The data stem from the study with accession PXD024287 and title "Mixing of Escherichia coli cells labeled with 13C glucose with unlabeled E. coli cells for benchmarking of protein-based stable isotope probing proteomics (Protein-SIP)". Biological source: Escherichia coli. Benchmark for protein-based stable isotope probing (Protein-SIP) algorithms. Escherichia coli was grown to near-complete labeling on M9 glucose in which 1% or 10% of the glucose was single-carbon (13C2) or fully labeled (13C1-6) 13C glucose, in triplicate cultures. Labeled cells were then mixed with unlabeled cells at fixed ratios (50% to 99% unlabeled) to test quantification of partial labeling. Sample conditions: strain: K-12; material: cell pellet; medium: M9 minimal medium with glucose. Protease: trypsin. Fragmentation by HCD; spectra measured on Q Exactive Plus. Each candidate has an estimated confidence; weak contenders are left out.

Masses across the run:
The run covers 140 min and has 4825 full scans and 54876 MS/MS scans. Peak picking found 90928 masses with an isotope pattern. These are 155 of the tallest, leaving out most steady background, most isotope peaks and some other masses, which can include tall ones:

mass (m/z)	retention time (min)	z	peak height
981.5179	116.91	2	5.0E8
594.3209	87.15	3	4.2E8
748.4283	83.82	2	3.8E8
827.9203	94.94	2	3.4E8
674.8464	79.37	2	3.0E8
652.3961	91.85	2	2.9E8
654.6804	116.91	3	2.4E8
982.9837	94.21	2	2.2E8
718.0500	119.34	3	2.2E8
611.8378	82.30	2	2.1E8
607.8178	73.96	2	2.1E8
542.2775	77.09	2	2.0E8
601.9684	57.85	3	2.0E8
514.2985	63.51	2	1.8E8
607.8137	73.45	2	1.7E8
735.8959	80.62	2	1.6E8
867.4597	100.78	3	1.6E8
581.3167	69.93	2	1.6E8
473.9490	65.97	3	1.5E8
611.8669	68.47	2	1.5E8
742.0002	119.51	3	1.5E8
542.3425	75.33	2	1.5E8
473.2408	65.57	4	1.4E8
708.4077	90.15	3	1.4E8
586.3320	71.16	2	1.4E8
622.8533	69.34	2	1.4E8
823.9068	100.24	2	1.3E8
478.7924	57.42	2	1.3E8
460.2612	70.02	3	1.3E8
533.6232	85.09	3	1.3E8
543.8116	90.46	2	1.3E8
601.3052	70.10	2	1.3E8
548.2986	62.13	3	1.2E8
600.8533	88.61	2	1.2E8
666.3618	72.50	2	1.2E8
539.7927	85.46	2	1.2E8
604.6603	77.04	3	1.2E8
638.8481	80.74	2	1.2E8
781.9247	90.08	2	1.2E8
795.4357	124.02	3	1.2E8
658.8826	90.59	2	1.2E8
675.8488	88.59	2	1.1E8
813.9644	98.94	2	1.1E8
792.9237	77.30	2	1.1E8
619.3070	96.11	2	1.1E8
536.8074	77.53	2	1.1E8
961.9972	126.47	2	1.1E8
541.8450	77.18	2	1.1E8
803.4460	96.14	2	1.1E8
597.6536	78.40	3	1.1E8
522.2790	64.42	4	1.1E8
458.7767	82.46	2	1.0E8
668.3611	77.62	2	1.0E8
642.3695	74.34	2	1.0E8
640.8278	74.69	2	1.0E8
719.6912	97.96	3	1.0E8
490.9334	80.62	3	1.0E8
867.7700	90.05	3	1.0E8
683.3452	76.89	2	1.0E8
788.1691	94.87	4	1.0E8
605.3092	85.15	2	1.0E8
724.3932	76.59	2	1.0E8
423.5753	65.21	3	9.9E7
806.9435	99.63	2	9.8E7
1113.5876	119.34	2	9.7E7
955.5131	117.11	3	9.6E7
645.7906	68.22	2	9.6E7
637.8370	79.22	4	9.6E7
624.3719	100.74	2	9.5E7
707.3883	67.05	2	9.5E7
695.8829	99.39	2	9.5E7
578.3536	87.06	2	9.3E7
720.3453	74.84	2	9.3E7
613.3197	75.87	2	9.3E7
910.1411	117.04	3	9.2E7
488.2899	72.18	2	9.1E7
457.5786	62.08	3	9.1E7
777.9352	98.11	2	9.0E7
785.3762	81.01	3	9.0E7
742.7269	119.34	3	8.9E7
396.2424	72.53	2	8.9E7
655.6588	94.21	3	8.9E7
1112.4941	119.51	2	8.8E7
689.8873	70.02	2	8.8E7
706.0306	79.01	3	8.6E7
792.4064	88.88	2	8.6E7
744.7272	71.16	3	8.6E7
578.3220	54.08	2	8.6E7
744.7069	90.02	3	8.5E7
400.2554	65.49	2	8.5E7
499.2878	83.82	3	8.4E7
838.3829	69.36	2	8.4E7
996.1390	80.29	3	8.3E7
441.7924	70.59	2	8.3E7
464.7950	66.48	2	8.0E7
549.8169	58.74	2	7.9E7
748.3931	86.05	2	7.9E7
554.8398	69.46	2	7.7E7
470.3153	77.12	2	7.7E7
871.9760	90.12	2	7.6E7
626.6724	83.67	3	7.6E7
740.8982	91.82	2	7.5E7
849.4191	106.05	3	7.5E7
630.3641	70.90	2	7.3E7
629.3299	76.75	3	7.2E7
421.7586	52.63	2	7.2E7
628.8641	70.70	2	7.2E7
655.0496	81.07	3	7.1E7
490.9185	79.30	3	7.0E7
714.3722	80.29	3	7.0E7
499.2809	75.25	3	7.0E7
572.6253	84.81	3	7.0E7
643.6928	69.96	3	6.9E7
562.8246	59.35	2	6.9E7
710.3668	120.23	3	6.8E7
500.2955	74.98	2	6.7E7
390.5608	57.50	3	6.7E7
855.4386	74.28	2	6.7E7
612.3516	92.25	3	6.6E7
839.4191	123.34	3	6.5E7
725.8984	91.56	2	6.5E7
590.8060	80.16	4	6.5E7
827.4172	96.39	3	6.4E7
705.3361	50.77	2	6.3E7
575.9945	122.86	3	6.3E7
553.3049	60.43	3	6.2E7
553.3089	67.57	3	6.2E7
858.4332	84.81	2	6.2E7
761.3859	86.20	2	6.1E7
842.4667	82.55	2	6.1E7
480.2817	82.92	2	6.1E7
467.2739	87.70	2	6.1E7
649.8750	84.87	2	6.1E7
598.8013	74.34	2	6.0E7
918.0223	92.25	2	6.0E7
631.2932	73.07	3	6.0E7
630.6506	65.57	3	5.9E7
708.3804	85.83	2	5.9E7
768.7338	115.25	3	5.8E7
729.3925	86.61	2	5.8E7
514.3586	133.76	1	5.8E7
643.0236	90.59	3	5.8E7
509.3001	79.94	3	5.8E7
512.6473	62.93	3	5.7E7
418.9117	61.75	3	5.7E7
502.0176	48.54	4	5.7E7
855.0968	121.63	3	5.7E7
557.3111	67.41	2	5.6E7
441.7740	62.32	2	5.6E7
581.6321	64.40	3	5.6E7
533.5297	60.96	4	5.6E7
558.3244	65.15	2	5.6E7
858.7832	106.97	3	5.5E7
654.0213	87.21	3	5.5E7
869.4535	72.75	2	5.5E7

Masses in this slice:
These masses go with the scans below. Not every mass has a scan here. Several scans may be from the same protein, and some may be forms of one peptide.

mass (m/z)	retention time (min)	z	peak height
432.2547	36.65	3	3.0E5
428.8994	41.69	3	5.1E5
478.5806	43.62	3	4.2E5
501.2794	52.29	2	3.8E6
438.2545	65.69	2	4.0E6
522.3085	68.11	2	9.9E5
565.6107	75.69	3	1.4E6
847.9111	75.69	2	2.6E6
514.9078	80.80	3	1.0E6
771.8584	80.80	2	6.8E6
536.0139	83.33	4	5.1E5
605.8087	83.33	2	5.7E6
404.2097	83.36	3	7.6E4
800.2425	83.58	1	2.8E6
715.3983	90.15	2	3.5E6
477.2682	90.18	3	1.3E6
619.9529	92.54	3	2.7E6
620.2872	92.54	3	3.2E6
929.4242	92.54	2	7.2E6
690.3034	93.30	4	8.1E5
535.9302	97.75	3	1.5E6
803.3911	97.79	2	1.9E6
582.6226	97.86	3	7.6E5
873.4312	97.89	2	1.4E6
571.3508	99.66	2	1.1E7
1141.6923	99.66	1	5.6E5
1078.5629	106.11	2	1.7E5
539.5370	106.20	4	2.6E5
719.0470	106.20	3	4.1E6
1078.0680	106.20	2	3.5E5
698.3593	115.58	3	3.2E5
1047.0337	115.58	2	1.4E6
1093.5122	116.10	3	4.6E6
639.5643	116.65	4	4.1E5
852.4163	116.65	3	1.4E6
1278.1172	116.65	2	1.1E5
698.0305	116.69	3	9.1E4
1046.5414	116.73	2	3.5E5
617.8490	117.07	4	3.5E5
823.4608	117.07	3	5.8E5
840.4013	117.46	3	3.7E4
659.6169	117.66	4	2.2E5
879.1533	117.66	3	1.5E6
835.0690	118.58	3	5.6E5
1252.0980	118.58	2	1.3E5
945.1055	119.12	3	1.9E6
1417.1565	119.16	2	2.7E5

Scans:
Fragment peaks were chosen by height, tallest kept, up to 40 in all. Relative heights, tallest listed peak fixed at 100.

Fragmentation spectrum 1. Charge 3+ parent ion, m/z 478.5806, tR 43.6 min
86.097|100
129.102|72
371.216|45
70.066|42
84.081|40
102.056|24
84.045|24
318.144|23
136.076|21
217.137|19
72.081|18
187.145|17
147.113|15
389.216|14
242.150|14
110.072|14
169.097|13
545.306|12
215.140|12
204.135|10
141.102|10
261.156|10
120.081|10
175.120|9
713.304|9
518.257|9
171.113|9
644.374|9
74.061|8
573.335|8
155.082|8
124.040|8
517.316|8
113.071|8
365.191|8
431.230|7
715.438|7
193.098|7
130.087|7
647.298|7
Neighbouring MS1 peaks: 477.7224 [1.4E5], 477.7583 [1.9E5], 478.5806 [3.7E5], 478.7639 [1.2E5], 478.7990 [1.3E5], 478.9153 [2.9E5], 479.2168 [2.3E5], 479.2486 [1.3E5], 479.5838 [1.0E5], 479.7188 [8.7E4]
Interpretation: KVPGYLEEEGANK
Certainty: very strong, 99%
Alternatives: none in contention
Source protein: Glucose-6-phosphate 1-dehydrogenase (zwf, P0AC53)
Annotated peaks: 70.066 is imm. P; 72.081 is imm. V; 74.061 is y1++; 84.045 is imm. E-H2O; 84.081 is imm. K-NH3; 86.097 is imm. L/I; 102.056 is imm. E; 129.102 is y1-H2O; 130.087 is y1-NH3; 136.076 is imm. Y; 147.113 is y1; 261.156 is y2; 318.144 is internal PGY; 389.216 is y4; 431.230 is internal PGYL; 517.316 is a5; 518.257 is y5; 545.306 is b5; 647.298 is y6

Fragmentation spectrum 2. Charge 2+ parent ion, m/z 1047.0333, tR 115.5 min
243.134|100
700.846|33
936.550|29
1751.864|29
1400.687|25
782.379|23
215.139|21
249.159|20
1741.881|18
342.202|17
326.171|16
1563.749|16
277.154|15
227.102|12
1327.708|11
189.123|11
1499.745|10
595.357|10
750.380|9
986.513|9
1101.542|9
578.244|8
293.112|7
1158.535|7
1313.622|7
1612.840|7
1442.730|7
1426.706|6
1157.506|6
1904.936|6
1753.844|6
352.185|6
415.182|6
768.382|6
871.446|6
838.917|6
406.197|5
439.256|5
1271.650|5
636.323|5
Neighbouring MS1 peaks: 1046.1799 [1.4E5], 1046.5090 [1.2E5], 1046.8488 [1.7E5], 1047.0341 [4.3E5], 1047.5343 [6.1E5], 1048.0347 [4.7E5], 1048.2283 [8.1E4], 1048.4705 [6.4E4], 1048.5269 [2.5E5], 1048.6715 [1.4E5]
Interpretation: IEVPEVLRPYMN[+0.9840]GLEYIG
Certainty: very strong, 99%
Alternatives: none in contention
Source protein: Serine--tRNA ligase (serS, P0A8L3)
Annotated peaks: 189.123 is y2; 215.139 is a2; 227.102 is internal PE; 243.134 is b2; 249.159 is internal YI-CO; 277.154 is internal YI; 293.112 is internal EY; 326.171 is internal EVP; 342.202 is b3; 352.185 is y3; 406.197 is internal LEY; 415.182 is internal N[+0.9840]GLE; 439.256 is b4; 595.357 is internal PEVLR; 750.380 is b13++; 871.446 is b15++; 936.550 is b8; 1157.506 is y10; 1313.622 is y11; 1327.708 is b11; 1426.706 is y12; 1442.730 is b12; 1499.745 is b13; 1612.840 is b14; 1741.881 is b15; 1751.864 is y15; 1904.936 is b16

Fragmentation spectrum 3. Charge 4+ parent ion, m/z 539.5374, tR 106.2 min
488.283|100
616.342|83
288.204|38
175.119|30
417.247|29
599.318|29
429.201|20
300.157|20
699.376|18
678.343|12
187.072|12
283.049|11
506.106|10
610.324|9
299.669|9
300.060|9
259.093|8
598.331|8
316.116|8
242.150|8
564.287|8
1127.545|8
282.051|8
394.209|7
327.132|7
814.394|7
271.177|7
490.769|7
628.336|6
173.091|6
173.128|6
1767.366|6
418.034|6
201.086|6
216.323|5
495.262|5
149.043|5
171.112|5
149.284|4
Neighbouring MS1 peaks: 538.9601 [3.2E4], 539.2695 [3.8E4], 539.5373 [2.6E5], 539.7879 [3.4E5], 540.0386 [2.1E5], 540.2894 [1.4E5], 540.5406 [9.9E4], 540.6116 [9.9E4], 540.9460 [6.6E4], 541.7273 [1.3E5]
Interpretation: LGEELDAAKAELDALQAEIR
Certainty: very strong, 99%
Alternatives: none in contention
Source protein: Serine--tRNA ligase (serS, P0A8L3)
Annotated peaks: 171.112 is b2; 173.091 is internal AE-CO; 175.119 is y1; 187.072 is internal GE; 201.086 is internal AE; 242.150 is internal LQ; 259.093 is internal EE; 271.177 is y2-NH3; 288.204 is y2; 299.669 is y5-H2O++; 300.157 is b3; 316.116 is internal GEE; 417.247 is y3; 429.201 is b4; 488.283 is y4; 564.287 is b11++; 598.331 is y5-H2O; 599.318 is y5-NH3; 616.342 is y5; 678.343 is b13++; 1127.545 is b11

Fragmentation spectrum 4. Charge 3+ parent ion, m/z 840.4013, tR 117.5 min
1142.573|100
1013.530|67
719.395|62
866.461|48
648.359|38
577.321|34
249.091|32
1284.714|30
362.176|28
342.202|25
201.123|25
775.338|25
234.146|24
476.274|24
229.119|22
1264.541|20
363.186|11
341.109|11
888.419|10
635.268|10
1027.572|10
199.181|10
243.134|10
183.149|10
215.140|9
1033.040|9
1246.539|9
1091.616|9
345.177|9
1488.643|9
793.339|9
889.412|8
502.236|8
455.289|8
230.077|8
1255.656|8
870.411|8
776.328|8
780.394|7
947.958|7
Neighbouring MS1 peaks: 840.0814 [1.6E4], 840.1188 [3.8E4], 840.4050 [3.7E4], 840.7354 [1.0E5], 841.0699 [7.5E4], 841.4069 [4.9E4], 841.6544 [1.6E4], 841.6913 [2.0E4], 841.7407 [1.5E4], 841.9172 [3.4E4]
Interpretation: M[+15.9949]TLSADGTIEDNIEFFAATIESK
Certainty: very strong, 99%
Alternatives: none in contention
Source protein: Exoribonuclease 2 (rnb, P30850)
Annotated peaks: 201.123 is internal LS; 215.140 is internal TL; 230.077 is internal DN; 234.146 is y2; 243.134 is internal IE; 249.091 is b2; 345.177 is y3-H2O; 362.176 is b3; 363.186 is y3; 476.274 is y4; 502.236 is b5-H2O; 577.321 is y5; 635.268 is b6; 648.359 is y6; 719.395 is y7; 775.338 is b8-H2O; 793.339 is b8; 866.461 is y8; 888.419 is b9-H2O; 1013.530 is y9; 1142.573 is y10; 1246.539 is b12-H2O; 1255.656 is y11; 1264.541 is b12; 1488.643 is b14-H2O

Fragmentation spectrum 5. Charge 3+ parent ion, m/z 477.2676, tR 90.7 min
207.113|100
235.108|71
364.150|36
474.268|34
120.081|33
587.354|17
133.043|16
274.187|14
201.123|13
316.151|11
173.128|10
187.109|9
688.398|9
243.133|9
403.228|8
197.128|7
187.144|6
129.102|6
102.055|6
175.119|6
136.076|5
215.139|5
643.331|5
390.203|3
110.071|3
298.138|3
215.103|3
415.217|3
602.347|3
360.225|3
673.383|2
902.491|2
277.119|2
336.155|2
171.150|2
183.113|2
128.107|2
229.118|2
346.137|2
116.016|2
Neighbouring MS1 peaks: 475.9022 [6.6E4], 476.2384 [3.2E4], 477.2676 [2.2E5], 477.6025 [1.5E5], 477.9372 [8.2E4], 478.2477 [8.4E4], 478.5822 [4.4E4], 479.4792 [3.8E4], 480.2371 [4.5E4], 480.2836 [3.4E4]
Interpretation: VTDVIDVTIAEVR
Certainty: very strong, 99%
Alternatives: none in contention
Source protein: Exoribonuclease 2 (rnb, P30850)
Annotated peaks: 102.055 is imm. E; 173.128 is a2; 175.119 is y1; 183.113 is b2-H2O; 201.123 is b2; 274.187 is y2; 298.138 is b3-H2O; 316.151 is b3; 403.228 is y3; 415.217 is b4; 474.268 is y4; 587.354 is y5; 643.331 is b6; 688.398 is y6; 902.491 is y8

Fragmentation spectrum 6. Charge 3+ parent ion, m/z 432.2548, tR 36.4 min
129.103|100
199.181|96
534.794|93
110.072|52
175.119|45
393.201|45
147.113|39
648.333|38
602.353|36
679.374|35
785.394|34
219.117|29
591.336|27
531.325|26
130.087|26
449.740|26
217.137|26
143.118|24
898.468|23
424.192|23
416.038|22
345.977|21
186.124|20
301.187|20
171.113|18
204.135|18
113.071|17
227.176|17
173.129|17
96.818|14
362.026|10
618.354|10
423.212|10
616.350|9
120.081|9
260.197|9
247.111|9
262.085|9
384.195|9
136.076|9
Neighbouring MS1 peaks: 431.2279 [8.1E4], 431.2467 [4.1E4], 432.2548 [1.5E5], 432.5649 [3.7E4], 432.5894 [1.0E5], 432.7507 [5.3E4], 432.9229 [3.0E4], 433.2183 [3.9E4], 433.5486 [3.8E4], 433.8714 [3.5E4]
Interpretation: IIAVIHSEKER
Certainty: very strong, 99%
Alternatives: none in contention
Source protein: Exoribonuclease 2 (rnb, P30850)
Annotated peaks: 110.072 is imm. H; 143.118 is internal AV-CO; 171.113 is internal AV; 175.119 is y1; 199.181 is a2; 227.176 is b2; 384.195 is y6-H2O++; 393.201 is y6++; 449.740 is y7++; 534.794 is y9++; 591.336 is y10++; 648.333 is y5; 785.394 is y6; 898.468 is y7

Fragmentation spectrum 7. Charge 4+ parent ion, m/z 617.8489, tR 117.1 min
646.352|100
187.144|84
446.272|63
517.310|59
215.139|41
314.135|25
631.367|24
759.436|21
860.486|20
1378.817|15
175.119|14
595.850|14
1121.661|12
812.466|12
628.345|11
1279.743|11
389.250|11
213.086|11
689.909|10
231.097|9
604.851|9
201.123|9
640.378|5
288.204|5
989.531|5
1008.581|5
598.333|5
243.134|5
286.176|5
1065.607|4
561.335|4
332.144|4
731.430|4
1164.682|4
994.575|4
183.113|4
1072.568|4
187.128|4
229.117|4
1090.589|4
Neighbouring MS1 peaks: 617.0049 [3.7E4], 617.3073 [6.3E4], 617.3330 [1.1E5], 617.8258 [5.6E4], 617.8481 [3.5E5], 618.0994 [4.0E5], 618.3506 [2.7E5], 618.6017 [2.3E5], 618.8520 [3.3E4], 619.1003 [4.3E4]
Interpretation: TLAQELRPVISAVTETIEAGTLR
Certainty: very strong, 99%
Alternatives: none in contention
Source protein: Transcriptional repressor PifC (pifC, P10030)
Annotated peaks: 175.119 is y1; 183.113 is internal IS-H2O; 187.144 is a2; 201.123 is internal IS; 213.086 is internal TE-H2O; 215.139 is b2; 231.097 is internal TE; 243.134 is internal EL; 286.176 is b3; 288.204 is y2; 314.135 is internal TET-H2O; 332.144 is internal TET; 389.250 is y3; 446.272 is y4; 517.310 is y5; 561.335 is b10++; 595.850 is b11-H2O++; 604.851 is b11++; 628.345 is y6-H2O; 631.367 is b12-H2O++; 640.378 is b12++; 646.352 is y6; 689.909 is b13++; 731.430 is b14-H2O++; 759.436 is y7; 812.466 is b7; 860.486 is y8; 989.531 is y9; 1008.581 is b9; 1072.568 is y10-H2O; 1090.589 is y10; 1121.661 is b10; 1279.743 is b12; 1378.817 is b13

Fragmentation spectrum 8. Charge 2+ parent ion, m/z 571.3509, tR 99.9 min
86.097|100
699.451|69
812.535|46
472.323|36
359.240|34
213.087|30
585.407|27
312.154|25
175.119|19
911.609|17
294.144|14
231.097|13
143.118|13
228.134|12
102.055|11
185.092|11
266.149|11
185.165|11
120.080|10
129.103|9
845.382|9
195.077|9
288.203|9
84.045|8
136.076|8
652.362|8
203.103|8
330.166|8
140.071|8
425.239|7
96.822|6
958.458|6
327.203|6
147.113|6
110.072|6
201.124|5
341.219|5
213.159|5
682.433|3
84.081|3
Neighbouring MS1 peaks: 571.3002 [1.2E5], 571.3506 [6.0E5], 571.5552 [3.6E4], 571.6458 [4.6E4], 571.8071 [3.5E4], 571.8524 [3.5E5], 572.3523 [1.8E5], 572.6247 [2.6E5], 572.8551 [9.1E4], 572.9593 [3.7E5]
Interpretation: ETVLNLLALR
Certainty: very strong, 99%
Alternatives: none in contention
Source protein: Glucose-6-phosphate 1-dehydrogenase (zwf, P0AC53)
Annotated peaks: 84.045 is imm. E-H2O; 86.097 is imm. L/I; 102.055 is a1; 175.119 is y1; 185.165 is internal VL-CO; 201.124 is internal TV; 203.103 is a2; 213.087 is b2-H2O; 213.159 is internal VL; 228.134 is internal LN; 231.097 is b2; 288.203 is y2; 312.154 is b3-H2O; 327.203 is internal VLN; 330.166 is b3; 341.219 is internal LNL; 359.240 is y3; 425.239 is b4-H2O; 472.323 is y4; 585.407 is y5; 652.362 is b6-H2O; 699.451 is y6; 812.535 is y7; 911.609 is y8

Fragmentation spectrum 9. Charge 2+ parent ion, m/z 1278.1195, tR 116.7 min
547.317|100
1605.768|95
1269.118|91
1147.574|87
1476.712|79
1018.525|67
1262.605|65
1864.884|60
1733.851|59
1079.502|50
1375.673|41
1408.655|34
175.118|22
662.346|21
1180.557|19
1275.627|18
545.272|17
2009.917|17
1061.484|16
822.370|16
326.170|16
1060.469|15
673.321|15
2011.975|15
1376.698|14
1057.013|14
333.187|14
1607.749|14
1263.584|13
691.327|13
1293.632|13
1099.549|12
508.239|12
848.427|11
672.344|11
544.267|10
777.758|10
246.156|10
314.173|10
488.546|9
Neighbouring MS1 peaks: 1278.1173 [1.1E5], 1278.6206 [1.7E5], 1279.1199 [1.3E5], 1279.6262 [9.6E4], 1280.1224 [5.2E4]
Interpretation: EALETFMKETIDEGLWDTLSAR
Certainty: very strong, 99%
Alternatives: none in contention
Source protein: Glucose-6-phosphate 1-dehydrogenase (zwf, P0AC53)
Annotated peaks: 175.118 is y1; 246.156 is y2; 314.173 is b3; 333.187 is y3; 544.267 is b5; 547.317 is y5; 662.346 is y6; 673.321 is b6-H2O; 691.327 is b6; 822.370 is b7; 848.427 is y7; 1018.525 is y9; 1057.013 is y18++; 1061.484 is b9-H2O; 1079.502 is b9; 1147.574 is y10; 1180.557 is b10; 1262.605 is y11; 1269.118 is precursor-H2O++; 1275.627 is b11-H2O; 1293.632 is b11; 1375.673 is y12; 1408.655 is b12; 1476.712 is y13; 1605.768 is y14; 1733.851 is y15; 1864.884 is y16; 2011.975 is y17

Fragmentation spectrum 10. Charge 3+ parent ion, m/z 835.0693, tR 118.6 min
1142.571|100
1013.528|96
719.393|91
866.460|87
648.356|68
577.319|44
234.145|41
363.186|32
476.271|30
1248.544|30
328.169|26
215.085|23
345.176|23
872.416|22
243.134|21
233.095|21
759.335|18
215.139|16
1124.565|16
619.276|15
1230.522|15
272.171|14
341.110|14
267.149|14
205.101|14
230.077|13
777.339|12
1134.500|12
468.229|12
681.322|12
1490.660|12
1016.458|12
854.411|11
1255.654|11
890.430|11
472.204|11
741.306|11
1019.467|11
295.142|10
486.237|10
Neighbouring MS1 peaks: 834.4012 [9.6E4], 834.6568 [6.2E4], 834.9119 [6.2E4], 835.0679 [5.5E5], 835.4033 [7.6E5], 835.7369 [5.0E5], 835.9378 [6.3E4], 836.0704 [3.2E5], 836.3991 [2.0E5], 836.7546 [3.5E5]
Against scan 4, the neutral mass is about 16.00 Da lighter. The peaks in common include that scan's y4, y5, y6, y7, y8, y9, y10 and y11. Shifted by that mass: that scan's b2 to 233.095, b6 to 619.276, b8 to 777.339, b12 to 1248.544.
Interpretation: MTLSADGTIEDNIEFFAATIESK
Certainty: very strong, 99%
Alternatives: none in contention
Source protein: Exoribonuclease 2 (rnb, P30850)
Annotated peaks: 205.101 is a2; 215.085 is b2-H2O; 215.139 is internal TL; 230.077 is internal DN; 233.095 is b2; 234.145 is y2; 243.134 is internal IE; 267.149 is internal FF-CO; 295.142 is internal FF; 328.169 is b3-H2O; 345.176 is y3-H2O; 363.186 is y3; 472.204 is internal IEDN; 476.271 is y4; 486.237 is b5-H2O; 577.319 is y5; 619.276 is b6; 648.356 is y6; 719.393 is y7; 759.335 is b8-H2O; 777.339 is b8; 866.460 is y8; 872.416 is b9-H2O; 890.430 is b9; 1013.528 is y9; 1019.467 is b10; 1124.565 is y10-H2O; 1134.500 is b11; 1142.571 is y10; 1230.522 is b12-H2O; 1248.544 is b12; 1255.654 is y11; 1490.660 is b14

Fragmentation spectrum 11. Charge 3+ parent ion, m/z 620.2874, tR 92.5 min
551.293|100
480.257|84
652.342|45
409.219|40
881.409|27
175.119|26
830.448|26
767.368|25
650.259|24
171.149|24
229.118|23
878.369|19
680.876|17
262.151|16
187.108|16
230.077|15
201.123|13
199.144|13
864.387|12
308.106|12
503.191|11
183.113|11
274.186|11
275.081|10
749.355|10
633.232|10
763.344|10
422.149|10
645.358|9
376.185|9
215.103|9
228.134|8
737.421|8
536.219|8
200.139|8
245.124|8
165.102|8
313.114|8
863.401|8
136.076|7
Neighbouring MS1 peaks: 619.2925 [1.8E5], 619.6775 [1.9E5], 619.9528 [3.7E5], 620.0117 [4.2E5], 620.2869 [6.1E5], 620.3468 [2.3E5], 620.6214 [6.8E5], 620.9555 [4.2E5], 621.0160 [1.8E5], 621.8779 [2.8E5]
Interpretation: LDFC[+57.0215]NLDVNDTAAFSR as its M+1 isotope
Certainty: very strong, 99%
Alternatives: none in contention
Source protein: Glucose-6-phosphate 1-dehydrogenase (zwf, P0AC53)
Annotated peaks: 175.119 is y1; 187.108 is internal DV-CO; 200.139 is internal NL-CO; 201.123 is a2; 215.103 is internal DV; 228.134 is internal NL; 229.118 is b2; 230.077 is internal ND; 245.124 is y2-NH3; 262.151 is y2; 275.081 is internal C[+57.0215]N; 308.106 is internal FC[+57.0215]; 376.185 is b3; 409.219 is y3; 422.149 is internal FC[+57.0215]N; 480.257 is y4; 503.191 is internal C[+57.0215]NLD; 536.219 is b4; 551.293 is y5; 633.232 is b5-NH3; 650.259 is b5; 652.342 is y6; 749.355 is y7-H2O; 763.344 is b6; 767.368 is y7; 863.401 is y8-H2O; 864.387 is y8-NH3; 878.369 is b7; 881.409 is y8

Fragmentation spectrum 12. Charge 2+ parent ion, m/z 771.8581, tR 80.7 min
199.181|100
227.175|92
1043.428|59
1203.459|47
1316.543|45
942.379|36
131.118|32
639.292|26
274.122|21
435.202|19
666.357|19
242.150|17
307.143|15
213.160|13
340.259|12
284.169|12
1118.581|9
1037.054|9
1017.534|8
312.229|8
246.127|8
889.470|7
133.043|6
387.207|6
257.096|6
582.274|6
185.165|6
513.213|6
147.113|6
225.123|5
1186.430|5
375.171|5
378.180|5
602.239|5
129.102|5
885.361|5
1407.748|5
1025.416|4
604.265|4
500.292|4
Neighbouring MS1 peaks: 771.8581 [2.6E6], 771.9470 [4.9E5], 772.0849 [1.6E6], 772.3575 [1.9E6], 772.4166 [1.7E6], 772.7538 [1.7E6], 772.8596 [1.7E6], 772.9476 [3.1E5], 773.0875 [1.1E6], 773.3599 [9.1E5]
Interpretation: IILC[+57.0215]TGDMGFGAC[+57.0215]K
Certainty: very strong, 99%
Alternatives: none in contention
Source protein: Serine--tRNA ligase (serS, P0A8L3)
Annotated peaks: 129.102 is y1-H2O; 133.043 is imm. C(cam); 147.113 is y1; 199.181 is a2; 227.175 is b2; 246.127 is internal LC[+57.0215]-CO; 274.122 is internal LC[+57.0215]; 307.143 is y2; 340.259 is b3; 375.171 is internal LC[+57.0215]T; 378.180 is y3; 387.207 is internal ILC[+57.0215]; 435.202 is y4; 500.292 is b4; 513.213 is y10-H2O++; 582.274 is y5; 602.239 is y11++; 639.292 is y6; 885.361 is y8; 942.379 is y9; 1025.416 is y10-H2O; 1043.428 is y10; 1186.430 is y11-NH3; 1203.459 is y11; 1316.543 is y12

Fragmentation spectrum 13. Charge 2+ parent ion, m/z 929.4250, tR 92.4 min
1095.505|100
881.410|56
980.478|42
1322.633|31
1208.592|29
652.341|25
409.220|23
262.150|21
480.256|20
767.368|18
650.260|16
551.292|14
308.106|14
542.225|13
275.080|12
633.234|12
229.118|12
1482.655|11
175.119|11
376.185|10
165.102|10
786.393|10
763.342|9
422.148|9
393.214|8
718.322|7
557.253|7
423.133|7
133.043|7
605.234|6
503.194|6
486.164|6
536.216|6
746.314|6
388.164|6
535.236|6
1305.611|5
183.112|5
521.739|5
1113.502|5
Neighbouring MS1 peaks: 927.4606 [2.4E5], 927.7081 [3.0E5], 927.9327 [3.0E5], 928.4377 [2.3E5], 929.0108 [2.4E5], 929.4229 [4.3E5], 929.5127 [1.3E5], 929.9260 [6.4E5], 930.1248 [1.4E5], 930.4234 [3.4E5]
Interpretation: LDFC[+57.0215]NLDVNDTAAFSR
Certainty: very strong, 99%
Alternatives: none in contention
Source protein: Glucose-6-phosphate 1-dehydrogenase (zwf, P0AC53)
Annotated peaks: 133.043 is imm. C(cam); 175.119 is y1; 229.118 is b2; 262.150 is y2; 275.080 is internal C[+57.0215]N; 308.106 is internal FC[+57.0215]; 376.185 is b3; 388.164 is internal C[+57.0215]NL; 409.220 is y3; 422.148 is internal FC[+57.0215]N; 423.133 is internal DFC[+57.0215]; 480.256 is y4; 503.194 is internal C[+57.0215]NLD; 535.236 is internal FC[+57.0215]NL; 536.216 is b4; 551.292 is y5; 633.234 is b5-NH3; 650.260 is b5; 652.341 is y6; 746.314 is b6-NH3; 763.342 is b6; 767.368 is y7; 881.410 is y8; 980.478 is y9; 1095.505 is y10; 1208.592 is y11; 1305.611 is y12-NH3; 1322.633 is y12; 1482.655 is y13

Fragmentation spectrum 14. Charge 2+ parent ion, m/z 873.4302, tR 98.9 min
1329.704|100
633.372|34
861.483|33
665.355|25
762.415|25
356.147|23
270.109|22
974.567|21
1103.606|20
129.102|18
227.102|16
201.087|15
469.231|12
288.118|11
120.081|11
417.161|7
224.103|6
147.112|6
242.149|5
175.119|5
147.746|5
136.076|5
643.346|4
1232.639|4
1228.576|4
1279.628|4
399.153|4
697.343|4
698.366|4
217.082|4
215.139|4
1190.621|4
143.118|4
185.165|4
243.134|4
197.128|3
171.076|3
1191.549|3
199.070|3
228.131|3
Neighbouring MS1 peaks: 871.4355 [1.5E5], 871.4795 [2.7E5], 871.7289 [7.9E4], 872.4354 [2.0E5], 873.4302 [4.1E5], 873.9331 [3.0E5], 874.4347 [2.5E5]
Interpretation: ESAEPEELVEPFLTR
Certainty: very strong, 99%
Alternatives: none in contention
Source protein: Exoribonuclease 2 (rnb, P30850)
Annotated peaks: 120.081 is imm. F; 175.119 is y1; 197.128 is internal LT-H2O; 199.070 is b2-H2O; 201.087 is internal AE; 215.139 is internal LT; 217.082 is b2; 227.102 is internal EP; 243.134 is internal EL; 270.109 is b3-H2O; 288.118 is b3; 356.147 is internal EPE; 399.153 is b4-H2O; 417.161 is b4; 469.231 is internal PEEL; 633.372 is y5; 665.355 is y11++; 697.343 is internal PEELVE; 762.415 is y6; 861.483 is y7; 974.567 is y8; 1103.606 is y9; 1329.704 is y11

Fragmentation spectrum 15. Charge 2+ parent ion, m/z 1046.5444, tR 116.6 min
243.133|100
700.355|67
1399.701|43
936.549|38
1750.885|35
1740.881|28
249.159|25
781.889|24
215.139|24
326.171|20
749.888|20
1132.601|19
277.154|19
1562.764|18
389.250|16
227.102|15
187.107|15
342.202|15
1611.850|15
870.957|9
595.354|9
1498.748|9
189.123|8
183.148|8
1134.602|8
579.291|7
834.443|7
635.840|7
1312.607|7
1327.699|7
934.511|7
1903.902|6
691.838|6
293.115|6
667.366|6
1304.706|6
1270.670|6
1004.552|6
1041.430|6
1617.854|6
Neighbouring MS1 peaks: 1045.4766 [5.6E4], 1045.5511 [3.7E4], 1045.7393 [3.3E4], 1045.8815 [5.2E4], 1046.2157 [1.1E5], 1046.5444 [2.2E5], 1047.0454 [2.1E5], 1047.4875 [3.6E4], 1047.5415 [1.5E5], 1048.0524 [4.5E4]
Relative to scan 2, the neutral mass is about 0.98 Da lighter. Recurring here: scan 2's b2, b3, b8, b11 and y2. Moved by the same mass, divided by the ion's charge: scan 2's b13++ to 749.888, b14 to 1611.850, b15 to 1740.881, b15++ to 870.957, y15 to 1750.885.
Interpretation: IEVPEVLRPYMNGLEYIG
Certainty: very strong, 99%
Alternatives: none in contention
Source protein: Serine--tRNA ligase (serS, P0A8L3)
Annotated peaks: 189.123 is y2; 215.139 is a2; 227.102 is internal PE; 243.133 is b2; 249.159 is internal YI-CO; 277.154 is internal YI; 293.115 is internal EY; 326.171 is internal EVP; 342.202 is b3; 595.354 is internal PEVLR; 667.366 is b6; 749.888 is b13++; 870.957 is b15++; 936.549 is b8; 1327.699 is b11; 1611.850 is b14; 1740.881 is b15; 1750.885 is y15

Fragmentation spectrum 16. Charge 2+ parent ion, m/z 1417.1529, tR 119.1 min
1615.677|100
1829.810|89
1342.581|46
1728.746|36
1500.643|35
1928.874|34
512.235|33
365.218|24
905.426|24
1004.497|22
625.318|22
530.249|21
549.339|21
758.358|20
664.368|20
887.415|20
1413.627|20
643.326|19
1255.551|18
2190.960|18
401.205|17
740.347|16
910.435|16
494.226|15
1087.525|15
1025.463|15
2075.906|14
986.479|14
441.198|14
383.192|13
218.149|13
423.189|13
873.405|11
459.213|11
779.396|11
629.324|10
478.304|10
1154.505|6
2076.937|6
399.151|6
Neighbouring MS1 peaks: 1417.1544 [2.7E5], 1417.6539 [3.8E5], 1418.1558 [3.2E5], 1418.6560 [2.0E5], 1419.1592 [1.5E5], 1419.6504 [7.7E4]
Interpretation: EDLTALDFVTIDSASTEDMDDALFAK
Certainty: very strong, 99%
Alternatives: none in contention
Source protein: Exoribonuclease 2 (rnb, P30850)
Annotated peaks: 218.149 is y2; 365.218 is y3; 401.205 is internal DLTA; 441.198 is b4-H2O; 459.213 is b4; 478.304 is y4; 512.235 is b5-H2O; 530.249 is b5; 549.339 is y5; 625.318 is b6-H2O; 643.326 is b6; 664.368 is y6; 740.347 is b7-H2O; 758.358 is b7; 779.396 is y7; 887.415 is b8-H2O; 905.426 is b8; 910.435 is y8; 986.479 is b9-H2O; 1004.497 is b9; 1025.463 is y9; 1087.525 is b10-H2O; 1154.505 is y10; 1255.551 is y11; 1342.581 is y12; 1413.627 is y13; 1500.643 is y14; 1615.677 is y15; 1728.746 is y16; 1829.810 is y17; 1928.874 is y18; 2190.960 is y20

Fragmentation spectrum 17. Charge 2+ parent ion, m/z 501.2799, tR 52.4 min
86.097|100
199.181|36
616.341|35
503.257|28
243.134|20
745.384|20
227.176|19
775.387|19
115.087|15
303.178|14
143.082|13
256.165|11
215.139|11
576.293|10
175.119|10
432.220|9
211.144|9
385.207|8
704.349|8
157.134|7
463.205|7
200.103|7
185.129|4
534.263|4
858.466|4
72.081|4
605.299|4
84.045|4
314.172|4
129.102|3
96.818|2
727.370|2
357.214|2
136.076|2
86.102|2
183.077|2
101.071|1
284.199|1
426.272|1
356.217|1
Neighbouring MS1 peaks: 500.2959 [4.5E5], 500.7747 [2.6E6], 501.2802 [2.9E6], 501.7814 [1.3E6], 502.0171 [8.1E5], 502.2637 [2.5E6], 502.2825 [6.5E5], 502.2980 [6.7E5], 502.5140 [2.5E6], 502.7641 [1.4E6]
Interpretation: LLAQIC[+57.0215]QR
Certainty: strong, 95%
Alternatives: none in contention
Source protein: Exoribonuclease 2 (rnb, P30850)
Annotated peaks: 84.045 is imm. Q-NH3; 86.097 is imm. L/I; 101.071 is imm. Q; 157.134 is internal LA-CO; 175.119 is y1; 185.129 is internal LA; 199.181 is a2; 200.103 is internal AQ; 227.176 is b2; 303.178 is y2; 426.272 is b4; 463.205 is y3; 576.293 is y4; 704.349 is y5; 775.387 is y6
Probably mixed in: AALELAEQR (2+, m/z 500.77): 143.082 is b2; 256.165 is b3; 385.207 is b4; 432.220 is y3; 503.257 is y4; 616.341 is y5; 745.384 is y6; 858.466 is y7

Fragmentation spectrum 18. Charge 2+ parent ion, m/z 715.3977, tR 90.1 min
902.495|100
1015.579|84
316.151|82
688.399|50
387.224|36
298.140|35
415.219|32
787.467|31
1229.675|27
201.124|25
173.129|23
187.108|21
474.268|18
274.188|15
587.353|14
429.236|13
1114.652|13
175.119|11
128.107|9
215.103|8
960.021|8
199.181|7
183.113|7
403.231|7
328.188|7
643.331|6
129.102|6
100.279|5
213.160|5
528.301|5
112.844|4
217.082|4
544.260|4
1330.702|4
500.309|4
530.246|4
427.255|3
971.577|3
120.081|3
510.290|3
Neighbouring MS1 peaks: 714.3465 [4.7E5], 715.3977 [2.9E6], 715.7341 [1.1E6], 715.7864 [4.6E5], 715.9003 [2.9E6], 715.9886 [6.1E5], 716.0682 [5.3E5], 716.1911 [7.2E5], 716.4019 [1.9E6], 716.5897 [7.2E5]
Same neutral mass as scan 5, at another charge. The peaks in common include that scan's b6, y1, y2, y3, y4, y5, y6 and y8.
Interpretation: VTDVIDVTIAEVR
Certainty: very strong, 99%
Alternatives: none in contention
Source protein: Exoribonuclease 2 (rnb, P30850)
Annotated peaks: 173.129 is a2; 175.119 is y1; 183.113 is b2-H2O; 187.108 is internal DV-CO; 201.124 is b2; 213.160 is internal VI; 215.103 is internal DV; 217.082 is internal TD; 274.188 is y2; 298.140 is b3-H2O; 316.151 is b3; 328.188 is internal DVI; 387.224 is a4; 403.231 is y3; 415.219 is b4; 427.255 is internal VIDV; 429.236 is internal TDVI; 474.268 is y4; 500.309 is a5; 510.290 is b5-H2O; 528.301 is b5; 587.353 is y5; 643.331 is b6; 688.399 is y6; 787.467 is y7; 902.495 is y8; 1015.579 is y9; 1114.652 is y10; 1229.675 is y11

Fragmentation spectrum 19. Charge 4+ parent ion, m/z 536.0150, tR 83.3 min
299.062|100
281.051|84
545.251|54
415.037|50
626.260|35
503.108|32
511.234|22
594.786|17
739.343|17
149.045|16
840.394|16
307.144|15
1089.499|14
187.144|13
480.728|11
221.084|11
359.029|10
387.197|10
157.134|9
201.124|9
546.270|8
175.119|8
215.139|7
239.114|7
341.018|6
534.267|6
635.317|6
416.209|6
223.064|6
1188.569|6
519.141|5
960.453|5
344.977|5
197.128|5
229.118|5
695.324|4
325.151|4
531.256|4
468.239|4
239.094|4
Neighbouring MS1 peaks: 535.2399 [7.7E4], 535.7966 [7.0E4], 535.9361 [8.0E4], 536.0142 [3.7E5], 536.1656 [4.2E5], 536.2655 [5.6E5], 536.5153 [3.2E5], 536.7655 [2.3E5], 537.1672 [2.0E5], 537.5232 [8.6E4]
Interpretation: THGLHVDAEEVLTLDGFC[+57.0215]K
Certainty: very strong, 99%
Alternatives: none in contention
Source protein: Exoribonuclease 2 (rnb, P30850)
Annotated peaks: 239.114 is b2; 307.144 is y2; 416.209 is b8++; 468.239 is b13+++; 480.728 is b9++; 511.234 is y4; 545.251 is b10++; 594.786 is b11++; 626.260 is y5; 739.343 is y6; 840.394 is y7; 960.453 is b9; 1089.499 is b10; 1188.569 is b11

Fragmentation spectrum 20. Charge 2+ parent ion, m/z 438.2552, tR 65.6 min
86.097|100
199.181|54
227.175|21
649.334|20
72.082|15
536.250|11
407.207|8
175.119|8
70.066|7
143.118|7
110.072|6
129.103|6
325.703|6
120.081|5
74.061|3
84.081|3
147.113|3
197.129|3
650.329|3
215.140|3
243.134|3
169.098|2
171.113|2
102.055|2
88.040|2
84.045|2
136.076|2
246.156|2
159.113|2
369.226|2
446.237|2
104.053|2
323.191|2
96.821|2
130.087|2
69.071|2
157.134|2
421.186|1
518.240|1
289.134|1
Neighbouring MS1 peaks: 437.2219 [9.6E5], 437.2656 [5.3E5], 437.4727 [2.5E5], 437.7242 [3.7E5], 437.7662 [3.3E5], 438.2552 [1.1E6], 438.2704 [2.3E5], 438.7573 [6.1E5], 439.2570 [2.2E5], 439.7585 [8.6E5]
Interpretation: LLLETMR
Certainty: very strong, 98%
Alternatives: none in contention
Source protein: Glucose-6-phosphate 1-dehydrogenase (zwf, P0AC53)
Annotated peaks: 74.061 is imm. T; 84.045 is imm. E-H2O; 86.097 is imm. L/I; 102.055 is imm. E; 104.053 is imm. M; 175.119 is y1; 199.181 is a2; 215.140 is internal LE-CO; 227.175 is b2; 243.134 is internal LE; 289.134 is y2-NH3; 407.207 is y3; 518.240 is y4-H2O; 536.250 is y4; 649.334 is y5

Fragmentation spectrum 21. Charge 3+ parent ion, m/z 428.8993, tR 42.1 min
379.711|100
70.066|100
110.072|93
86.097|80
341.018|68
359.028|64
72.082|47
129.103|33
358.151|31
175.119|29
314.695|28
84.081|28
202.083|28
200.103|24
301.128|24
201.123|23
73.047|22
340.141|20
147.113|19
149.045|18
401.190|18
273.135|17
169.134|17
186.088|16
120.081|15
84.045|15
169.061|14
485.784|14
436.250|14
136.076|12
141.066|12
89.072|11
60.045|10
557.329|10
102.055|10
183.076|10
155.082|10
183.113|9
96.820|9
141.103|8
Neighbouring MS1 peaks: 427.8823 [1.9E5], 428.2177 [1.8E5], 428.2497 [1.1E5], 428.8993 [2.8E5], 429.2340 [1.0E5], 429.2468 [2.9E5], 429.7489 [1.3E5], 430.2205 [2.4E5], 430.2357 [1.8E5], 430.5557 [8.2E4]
Interpretation: ANEVRPVLAC[+57.0215]R
Certainty: strong, 90%
Alternatives: none in contention
Source protein: Exoribonuclease 2 (rnb, P30850)
Annotated peaks: 70.066 is imm. P; 72.082 is imm. V; 84.045 is imm. E-H2O; 86.097 is imm. L/I; 102.055 is imm. E; 169.061 is b2-NH3; 175.119 is y1; 186.088 is b2; 436.250 is y7++; 485.784 is y8++

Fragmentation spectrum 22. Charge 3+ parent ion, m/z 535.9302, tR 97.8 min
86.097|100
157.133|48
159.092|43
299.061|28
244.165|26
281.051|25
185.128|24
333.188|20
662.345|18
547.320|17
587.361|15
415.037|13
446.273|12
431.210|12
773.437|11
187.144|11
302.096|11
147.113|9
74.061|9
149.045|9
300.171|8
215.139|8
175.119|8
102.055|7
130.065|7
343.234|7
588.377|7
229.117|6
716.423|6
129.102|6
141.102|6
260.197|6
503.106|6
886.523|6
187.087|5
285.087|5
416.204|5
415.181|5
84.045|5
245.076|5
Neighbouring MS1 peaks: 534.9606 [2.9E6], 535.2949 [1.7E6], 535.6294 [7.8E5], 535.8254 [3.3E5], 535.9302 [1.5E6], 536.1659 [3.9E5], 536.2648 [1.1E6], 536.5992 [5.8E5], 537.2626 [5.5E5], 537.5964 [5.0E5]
Relative to scan 9, the neutral mass is about 949.46 Da lighter. The peaks in common include that scan's y1, y3, y5 and y6.
Interpretation: ETIDEGLWDTLSAR
Certainty: strong, 90%
Alternatives: none in contention
Source protein: Glucose-6-phosphate 1-dehydrogenase (zwf, P0AC53)
Annotated peaks: 74.061 is imm. T; 84.045 is imm. E-H2O; 86.097 is imm. L/I; 102.055 is a1; 159.092 is imm. W; 175.119 is y1; 302.096 is internal DEG; 333.188 is y3; 415.181 is internal IDEG; 416.204 is y7-NH3++; 446.273 is y4; 547.320 is y5; 662.345 is y6

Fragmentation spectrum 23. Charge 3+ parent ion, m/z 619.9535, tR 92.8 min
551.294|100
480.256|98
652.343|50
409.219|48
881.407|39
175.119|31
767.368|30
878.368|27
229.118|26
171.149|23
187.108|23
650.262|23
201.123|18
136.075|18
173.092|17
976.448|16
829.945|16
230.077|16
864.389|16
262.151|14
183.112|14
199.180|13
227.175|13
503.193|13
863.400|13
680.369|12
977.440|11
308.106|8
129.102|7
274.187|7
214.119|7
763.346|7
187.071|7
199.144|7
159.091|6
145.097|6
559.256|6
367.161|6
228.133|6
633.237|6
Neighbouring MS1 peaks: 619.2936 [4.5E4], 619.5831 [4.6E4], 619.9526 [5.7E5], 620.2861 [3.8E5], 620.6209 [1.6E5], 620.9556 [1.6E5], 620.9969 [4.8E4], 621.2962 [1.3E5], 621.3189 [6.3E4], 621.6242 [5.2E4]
Same neutral mass as scan 13, at another charge and at about the same time. The peaks in common include that scan's y1, y2, y3, y4, y5, y6, y7 and y8.
Interpretation: LDFC[+57.0215]NLDVNDTAAFSR
Certainty: very strong, 99%
Alternatives: none in contention
Source protein: Glucose-6-phosphate 1-dehydrogenase (zwf, P0AC53)
Annotated peaks: 145.097 is internal TA-CO; 173.092 is internal TA; 175.119 is y1; 201.123 is a2; 214.119 is internal VN; 228.133 is internal NL; 229.118 is b2; 230.077 is internal ND; 262.151 is y2; 308.106 is internal FC[+57.0215]; 409.219 is y3; 480.256 is y4; 503.193 is internal C[+57.0215]NLD; 551.294 is y5; 633.237 is b5-NH3; 650.262 is b5; 652.343 is y6; 763.346 is b6; 767.368 is y7; 863.400 is y8-H2O; 864.389 is y8-NH3; 878.368 is b7; 881.407 is y8; 977.440 is b8

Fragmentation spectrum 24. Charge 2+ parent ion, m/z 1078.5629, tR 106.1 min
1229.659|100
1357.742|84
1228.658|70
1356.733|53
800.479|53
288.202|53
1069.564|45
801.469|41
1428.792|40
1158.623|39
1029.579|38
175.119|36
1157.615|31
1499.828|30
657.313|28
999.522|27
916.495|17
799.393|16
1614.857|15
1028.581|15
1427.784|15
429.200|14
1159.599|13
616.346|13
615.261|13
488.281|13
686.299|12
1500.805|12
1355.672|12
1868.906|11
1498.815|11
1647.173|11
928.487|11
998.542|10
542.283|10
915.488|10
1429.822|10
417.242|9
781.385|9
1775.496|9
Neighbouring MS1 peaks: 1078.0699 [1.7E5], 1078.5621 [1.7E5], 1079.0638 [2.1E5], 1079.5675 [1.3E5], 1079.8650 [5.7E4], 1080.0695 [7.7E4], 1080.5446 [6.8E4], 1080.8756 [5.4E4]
Interpretation: LGEELDAAKAELDALQAEIR as its M+1 isotope
Certainty: very strong, 99%
Alternatives: none in contention
Source protein: Serine--tRNA ligase (serS, P0A8L3)
Annotated peaks: 175.119 is y1; 288.202 is y2; 417.242 is y3; 429.200 is b4; 488.281 is y4; 542.283 is b5; 616.346 is y5; 657.313 is b6; 781.385 is b8-H2O; 799.393 is b8; 915.488 is y8; 916.495 is y8 13C; 928.487 is y17++; 1028.581 is y9; 1029.579 is y9 13C; 1069.564 is precursor-NH3++; 1157.615 is y10; 1158.623 is y10 13C; 1228.658 is y11; 1229.659 is y11 13C; 1355.672 is b13; 1356.733 is y12; 1357.742 is y12 13C; 1427.784 is y13; 1428.792 is y13 13C; 1498.815 is y14; 1499.828 is y14 13C

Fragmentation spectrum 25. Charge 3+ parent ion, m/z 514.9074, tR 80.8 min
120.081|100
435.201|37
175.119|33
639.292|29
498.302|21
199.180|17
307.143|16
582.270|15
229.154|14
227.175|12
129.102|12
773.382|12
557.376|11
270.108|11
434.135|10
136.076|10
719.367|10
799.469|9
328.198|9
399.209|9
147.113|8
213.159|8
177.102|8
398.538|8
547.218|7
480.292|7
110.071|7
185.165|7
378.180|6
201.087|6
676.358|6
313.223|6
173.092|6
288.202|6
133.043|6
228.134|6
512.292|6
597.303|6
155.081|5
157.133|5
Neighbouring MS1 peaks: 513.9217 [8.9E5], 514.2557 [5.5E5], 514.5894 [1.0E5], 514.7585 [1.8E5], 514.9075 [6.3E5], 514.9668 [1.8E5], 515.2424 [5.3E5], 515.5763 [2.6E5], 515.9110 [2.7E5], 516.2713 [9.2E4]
Same neutral mass as scan 12, at another charge and at about the same time. The peaks in common include that scan's b2, y1, y2, y3, y4, y5 and y6.
Interpretation: IILC[+57.0215]TGDMGFGAC[+57.0215]K
Certainty: very strong, 99%
Alternatives: none in contention
Source protein: Serine--tRNA ligase (serS, P0A8L3)
Annotated peaks: 120.081 is imm. F; 129.102 is y1-H2O; 133.043 is imm. C(cam); 147.113 is y1; 199.180 is a2; 227.175 is b2; 307.143 is y2; 378.180 is y3; 434.135 is internal C[+57.0215]TGD; 435.201 is y4; 582.270 is y5; 639.292 is y6; 773.382 is b7

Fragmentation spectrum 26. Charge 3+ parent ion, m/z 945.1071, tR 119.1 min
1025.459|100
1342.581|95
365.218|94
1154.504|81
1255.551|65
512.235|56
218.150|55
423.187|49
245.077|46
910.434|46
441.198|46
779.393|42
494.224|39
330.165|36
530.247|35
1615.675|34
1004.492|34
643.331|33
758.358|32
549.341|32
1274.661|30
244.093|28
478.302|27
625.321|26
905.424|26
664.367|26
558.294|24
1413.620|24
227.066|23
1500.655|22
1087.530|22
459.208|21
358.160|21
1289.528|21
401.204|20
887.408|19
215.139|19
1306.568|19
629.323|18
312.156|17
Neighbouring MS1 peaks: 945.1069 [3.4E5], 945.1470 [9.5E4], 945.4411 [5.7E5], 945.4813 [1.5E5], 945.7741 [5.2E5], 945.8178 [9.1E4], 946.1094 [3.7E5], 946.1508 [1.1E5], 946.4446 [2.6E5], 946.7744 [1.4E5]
The same neutral mass as scan 16, at another charge and at about the same time. Shared peaks include scan 16's y8, y9, y10, y11, y12, y13, y14 and y15.
Interpretation: EDLTALDFVTIDSASTEDMDDALFAK
Certainty: very strong, 99%
Alternatives: none in contention
Source protein: Exoribonuclease 2 (rnb, P30850)
Annotated peaks: 215.139 is internal LT; 218.150 is y2; 227.066 is b2-H2O; 245.077 is b2; 330.165 is a3; 358.160 is b3; 365.218 is y3; 401.204 is internal DLTA; 441.198 is b4-H2O; 459.208 is b4; 478.302 is y4; 512.235 is b5-H2O; 530.247 is b5; 549.341 is y5; 625.321 is b6-H2O; 643.331 is b6; 664.367 is y6; 758.358 is b7; 779.393 is y7; 887.408 is b8-H2O; 905.424 is b8; 910.434 is y8; 1004.492 is b9; 1025.459 is y9; 1087.530 is b10-H2O; 1154.504 is y10; 1255.551 is y11; 1342.581 is y12; 1413.620 is y13; 1500.655 is y14; 1615.675 is y15

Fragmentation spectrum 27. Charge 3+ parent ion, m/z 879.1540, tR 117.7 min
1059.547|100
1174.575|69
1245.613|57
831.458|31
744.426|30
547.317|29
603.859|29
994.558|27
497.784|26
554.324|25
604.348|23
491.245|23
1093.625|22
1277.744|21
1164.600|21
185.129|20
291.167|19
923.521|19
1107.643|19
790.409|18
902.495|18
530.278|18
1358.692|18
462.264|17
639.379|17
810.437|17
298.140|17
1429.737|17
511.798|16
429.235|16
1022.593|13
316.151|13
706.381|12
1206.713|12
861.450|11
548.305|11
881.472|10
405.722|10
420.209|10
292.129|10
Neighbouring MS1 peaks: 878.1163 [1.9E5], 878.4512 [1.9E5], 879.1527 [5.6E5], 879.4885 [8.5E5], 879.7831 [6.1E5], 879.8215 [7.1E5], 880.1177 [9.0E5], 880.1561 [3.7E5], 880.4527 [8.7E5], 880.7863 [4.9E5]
Interpretation: ALPDDKLQLIVAIADPTAWIAEGSK
Certainty: strong, 90%
Alternatives: none in contention
Source protein: Exoribonuclease 2 (rnb, P30850)
Annotated peaks: 185.129 is b2; 291.167 is y3; 420.209 is y4; 491.245 is y5; 497.784 is b9++; 530.278 is y10++; 554.324 is b10++; 603.859 is b11++; 639.379 is b12++; 790.409 is y7; 861.450 is y8; 881.472 is b8; 923.521 is b18++; 994.558 is b9; 1059.547 is y10; 1107.643 is b10; 1174.575 is y11; 1206.713 is b11; 1245.613 is y12; 1277.744 is b12; 1358.692 is y13; 1429.737 is y14
Probably mixed in: DTVLVENTPIDYLDFASPVSGLGSK (3+, m/z 879.78): 316.151 is b3; 429.235 is b4; 548.305 is y6; 744.426 is y8; 831.458 is y9; 902.495 is y10

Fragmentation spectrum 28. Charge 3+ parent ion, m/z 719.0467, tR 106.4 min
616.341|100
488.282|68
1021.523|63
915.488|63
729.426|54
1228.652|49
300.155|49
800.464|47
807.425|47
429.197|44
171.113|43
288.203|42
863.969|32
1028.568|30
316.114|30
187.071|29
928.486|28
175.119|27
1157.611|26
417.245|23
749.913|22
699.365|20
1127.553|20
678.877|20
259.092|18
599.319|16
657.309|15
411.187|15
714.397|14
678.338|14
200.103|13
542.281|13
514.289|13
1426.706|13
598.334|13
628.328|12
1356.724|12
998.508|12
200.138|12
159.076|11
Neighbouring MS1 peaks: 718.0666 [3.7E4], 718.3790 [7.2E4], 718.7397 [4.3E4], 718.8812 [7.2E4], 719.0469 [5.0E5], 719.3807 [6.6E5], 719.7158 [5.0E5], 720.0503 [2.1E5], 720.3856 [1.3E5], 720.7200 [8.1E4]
Same neutral mass as scan 3, at another charge and at about the same time. Recurring here: scan 3's b4, b11, b13++, y1, y2, y3, y4 and y5.
Interpretation: LGEELDAAKAELDALQAEIR
Certainty: very strong, 99%
Alternatives: none in contention
Source protein: Serine--tRNA ligase (serS, P0A8L3)
Annotated peaks: 159.076 is internal GE-CO; 171.113 is b2; 175.119 is y1; 187.071 is internal GE; 200.103 is internal QA; 200.138 is internal AK; 259.092 is internal EE; 288.203 is y2; 300.155 is b3; 316.114 is internal GEE; 411.187 is b4-H2O; 417.245 is y3; 429.197 is b4; 488.282 is y4; 514.289 is a5; 542.281 is b5; 598.334 is y5-H2O; 599.319 is y5-NH3; 616.341 is y5; 657.309 is b6; 678.338 is b13++; 678.877 is y12++; 714.397 is y13++; 729.426 is y6; 749.913 is y14++; 800.464 is y7; 807.425 is y15++; 863.969 is y16++; 915.488 is y8; 928.486 is y17++; 998.508 is b10; 1021.523 is y19++; 1028.568 is y9; 1127.553 is b11; 1157.611 is y10; 1228.652 is y11; 1426.706 is b14

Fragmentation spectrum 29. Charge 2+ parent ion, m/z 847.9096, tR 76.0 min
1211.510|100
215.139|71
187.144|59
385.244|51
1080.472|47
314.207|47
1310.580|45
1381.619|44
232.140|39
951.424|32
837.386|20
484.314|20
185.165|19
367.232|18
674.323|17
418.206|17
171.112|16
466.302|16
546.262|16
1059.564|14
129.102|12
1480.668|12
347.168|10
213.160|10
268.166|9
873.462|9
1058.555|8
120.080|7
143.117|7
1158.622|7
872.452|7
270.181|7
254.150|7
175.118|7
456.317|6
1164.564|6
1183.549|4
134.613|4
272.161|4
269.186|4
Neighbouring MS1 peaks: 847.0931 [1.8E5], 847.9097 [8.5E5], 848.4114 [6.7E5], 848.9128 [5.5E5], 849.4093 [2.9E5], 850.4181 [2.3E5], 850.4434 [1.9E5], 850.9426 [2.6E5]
Interpretation: TLVAVMENYQQADGR
Certainty: very strong, 99%
Alternatives: none in contention
Source protein: Serine--tRNA ligase (serS, P0A8L3)
Annotated peaks: 143.117 is internal VA-CO; 171.112 is internal VA; 175.118 is y1; 185.165 is internal LV-CO; 187.144 is a2; 213.160 is internal LV; 215.139 is b2; 232.140 is y2; 270.181 is internal VAV; 314.207 is b3; 347.168 is y3; 367.232 is b4-H2O; 385.244 is b4; 418.206 is y4; 456.317 is a5; 466.302 is b5-H2O; 484.314 is b5; 546.262 is y5; 674.323 is y6; 837.386 is y7; 951.424 is y8; 1080.472 is y9; 1211.510 is y10; 1310.580 is y11; 1381.619 is y12; 1480.668 is y13

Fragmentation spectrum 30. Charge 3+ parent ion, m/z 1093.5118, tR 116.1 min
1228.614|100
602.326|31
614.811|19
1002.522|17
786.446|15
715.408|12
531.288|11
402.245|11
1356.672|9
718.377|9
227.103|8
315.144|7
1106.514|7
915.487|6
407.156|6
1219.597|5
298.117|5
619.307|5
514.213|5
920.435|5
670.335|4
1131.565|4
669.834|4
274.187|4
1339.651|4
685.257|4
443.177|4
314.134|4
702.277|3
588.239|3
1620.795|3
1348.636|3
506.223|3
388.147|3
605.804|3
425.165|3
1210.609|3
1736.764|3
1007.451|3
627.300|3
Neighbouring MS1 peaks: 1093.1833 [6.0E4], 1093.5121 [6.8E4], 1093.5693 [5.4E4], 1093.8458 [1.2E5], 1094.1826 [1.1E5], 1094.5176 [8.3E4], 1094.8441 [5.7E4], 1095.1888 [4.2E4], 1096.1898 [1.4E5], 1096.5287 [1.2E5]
Interpretation: LVYDQVSDWLEN[+0.9840]TGDWQPESEAIAEQVR
Certainty: moderate, 65%
Alternatives: LVYDQVSDWLENTGDWQPESEAIAEQVR as its M+1 isotope (very weak, 30%)
Source protein: Exoribonuclease 2 (rnb, P30850)
Annotated peaks, assuming the first: 227.103 is internal PE; 274.187 is y2; 314.134 is internal PES; 315.144 is internal WQ; 402.245 is y3; 407.156 is internal YDQ; 443.177 is internal PESE; 506.223 is internal VYDQ; 514.213 is internal PESEA; 531.288 is y4; 602.326 is y5; 605.804 is y11-H2O++; 614.811 is y11++; 619.307 is b5; 627.300 is internal PESEAI; 669.834 is y12-H2O++; 670.335 is y12-H2O++ 13C; 715.408 is y6; 718.377 is b6; 786.446 is y7; 915.487 is y8; 920.435 is b8; 1002.522 is y9; 1106.514 is b9; 1131.565 is y10; 1210.609 is y11-H2O; 1219.597 is b10; 1228.614 is y11; 1339.651 is y12-NH3; 1348.636 is b11; 1356.672 is y12; 1736.764 is b15

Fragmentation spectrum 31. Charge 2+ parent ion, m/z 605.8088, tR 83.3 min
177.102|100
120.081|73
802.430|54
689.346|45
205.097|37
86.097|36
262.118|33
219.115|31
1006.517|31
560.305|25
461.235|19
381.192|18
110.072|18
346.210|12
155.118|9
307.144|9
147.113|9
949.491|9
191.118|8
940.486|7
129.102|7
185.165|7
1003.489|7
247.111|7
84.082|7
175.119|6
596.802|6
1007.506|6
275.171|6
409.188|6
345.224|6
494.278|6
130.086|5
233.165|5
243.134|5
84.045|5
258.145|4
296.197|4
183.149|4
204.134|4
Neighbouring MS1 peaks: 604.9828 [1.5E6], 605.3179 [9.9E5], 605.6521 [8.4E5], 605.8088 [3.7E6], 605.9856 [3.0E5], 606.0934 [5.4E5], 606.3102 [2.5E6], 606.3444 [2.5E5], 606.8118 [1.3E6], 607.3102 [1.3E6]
Interpretation: GFGFLEVDAQK
Certainty: very strong, 99%
Alternatives: none in contention
Source protein: Exoribonuclease 2 (rnb, P30850)
Annotated peaks: 84.045 is imm. E-H2O; 84.082 is imm. K-NH3; 86.097 is imm. L/I; 120.081 is imm. F; 129.102 is y1-H2O; 130.086 is y1-NH3; 147.113 is y1; 177.102 is a2; 205.097 is b2; 243.134 is internal LE; 258.145 is y2-NH3; 262.118 is b3; 275.171 is y2; 346.210 is y3; 381.192 is a4; 409.188 is b4; 461.235 is y4; 560.305 is y5; 596.802 is precursor-H2O++; 689.346 is y6; 802.430 is y7; 949.491 is y8; 1006.517 is y9

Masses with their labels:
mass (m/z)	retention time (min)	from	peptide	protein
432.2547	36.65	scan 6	IIAVIHSEKER	rnb
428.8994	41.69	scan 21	ANEVRPVLAC[+57.0215]R	rnb
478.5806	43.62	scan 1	KVPGYLEEEGANK	zwf
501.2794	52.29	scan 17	LLAQIC[+57.0215]QR	rnb
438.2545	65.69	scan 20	LLLETMR	zwf
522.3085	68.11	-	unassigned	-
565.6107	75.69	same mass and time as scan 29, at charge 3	TLVAVMENYQQADGR	serS
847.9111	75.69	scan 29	TLVAVMENYQQADGR	serS
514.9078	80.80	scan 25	IILC[+57.0215]TGDMGFGAC[+57.0215]K	serS
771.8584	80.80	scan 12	IILC[+57.0215]TGDMGFGAC[+57.0215]K	serS
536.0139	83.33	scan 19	THGLHVDAEEVLTLDGFC[+57.0215]K	rnb
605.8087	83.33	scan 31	GFGFLEVDAQK	rnb
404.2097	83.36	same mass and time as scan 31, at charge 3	GFGFLEVDAQK	rnb
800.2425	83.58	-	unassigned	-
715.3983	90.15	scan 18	VTDVIDVTIAEVR	rnb
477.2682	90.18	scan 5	VTDVIDVTIAEVR	rnb
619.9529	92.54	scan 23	LDFC[+57.0215]NLDVNDTAAFSR	zwf
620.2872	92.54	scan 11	LDFC[+57.0215]NLDVNDTAAFSR as its M+1 isotope	zwf
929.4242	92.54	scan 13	LDFC[+57.0215]NLDVNDTAAFSR	zwf
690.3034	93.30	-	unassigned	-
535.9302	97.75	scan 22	ETIDEGLWDTLSAR	zwf
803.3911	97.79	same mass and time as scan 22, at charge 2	ETIDEGLWDTLSAR	zwf
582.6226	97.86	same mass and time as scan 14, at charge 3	ESAEPEELVEPFLTR	rnb
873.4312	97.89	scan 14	ESAEPEELVEPFLTR	rnb
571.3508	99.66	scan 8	ETVLNLLALR	zwf
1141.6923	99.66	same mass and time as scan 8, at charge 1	ETVLNLLALR	zwf
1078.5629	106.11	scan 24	LGEELDAAKAELDALQAEIR as its M+1 isotope	serS
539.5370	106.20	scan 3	LGEELDAAKAELDALQAEIR	serS
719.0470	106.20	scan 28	LGEELDAAKAELDALQAEIR	serS
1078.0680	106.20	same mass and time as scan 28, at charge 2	LGEELDAAKAELDALQAEIR	serS
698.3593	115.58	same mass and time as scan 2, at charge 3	IEVPEVLRPYMN[+0.9840]GLEYIG	serS
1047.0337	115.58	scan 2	IEVPEVLRPYMN[+0.9840]GLEYIG	serS
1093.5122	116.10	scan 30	LVYDQVSDWLEN[+0.9840]TGDWQPESEAIAEQVR (uncertain)	rnb
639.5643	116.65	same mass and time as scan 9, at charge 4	EALETFMKETIDEGLWDTLSAR	zwf
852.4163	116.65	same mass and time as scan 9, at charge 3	EALETFMKETIDEGLWDTLSAR	zwf
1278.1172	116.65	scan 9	EALETFMKETIDEGLWDTLSAR	zwf
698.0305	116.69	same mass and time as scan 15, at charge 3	IEVPEVLRPYMNGLEYIG	serS
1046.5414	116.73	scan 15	IEVPEVLRPYMNGLEYIG	serS
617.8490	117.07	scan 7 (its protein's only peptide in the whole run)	TLAQELRPVISAVTETIEAGTLR	pifC (rests on one peptide)
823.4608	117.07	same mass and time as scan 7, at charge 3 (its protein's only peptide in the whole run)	TLAQELRPVISAVTETIEAGTLR	pifC (rests on one peptide)
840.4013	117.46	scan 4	M[+15.9949]TLSADGTIEDNIEFFAATIESK	rnb
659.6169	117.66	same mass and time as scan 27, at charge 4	ALPDDKLQLIVAIADPTAWIAEGSK	rnb
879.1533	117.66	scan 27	ALPDDKLQLIVAIADPTAWIAEGSK	rnb
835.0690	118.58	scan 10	MTLSADGTIEDNIEFFAATIESK	rnb
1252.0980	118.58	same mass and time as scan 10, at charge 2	MTLSADGTIEDNIEFFAATIESK	rnb
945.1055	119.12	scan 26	EDLTALDFVTIDSASTEDMDDALFAK	rnb
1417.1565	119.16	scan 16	EDLTALDFVTIDSASTEDMDDALFAK	rnb

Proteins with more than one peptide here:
- Scans 1, 8, 9, 11, 13, 20, 22 and 23: 6 peptides of Glucose-6-phosphate 1-dehydrogenase (zwf, P0AC53). These scans cover residues 64-101, 182-191, 297-309 and 424-430 of its 491 residues.
- Scans 2, 3, 12, 15, 24, 25, 28 and 29: 4 peptides of Serine--tRNA ligase (serS, P0A8L3). These scans cover residues 78-97, 326-339 and 398-430 of its 430 residues.
- Scans 4, 5, 6, 10, 14, 16, 17, 18, 19, 21, 26, 27, 30 and 31: 11 peptides of Exoribonuclease 2 (rnb, P30850). These scans cover residues 32-42, 60-85, 190-240, 275-308, 311-346, 433-451 and 620-632 of its 644 residues.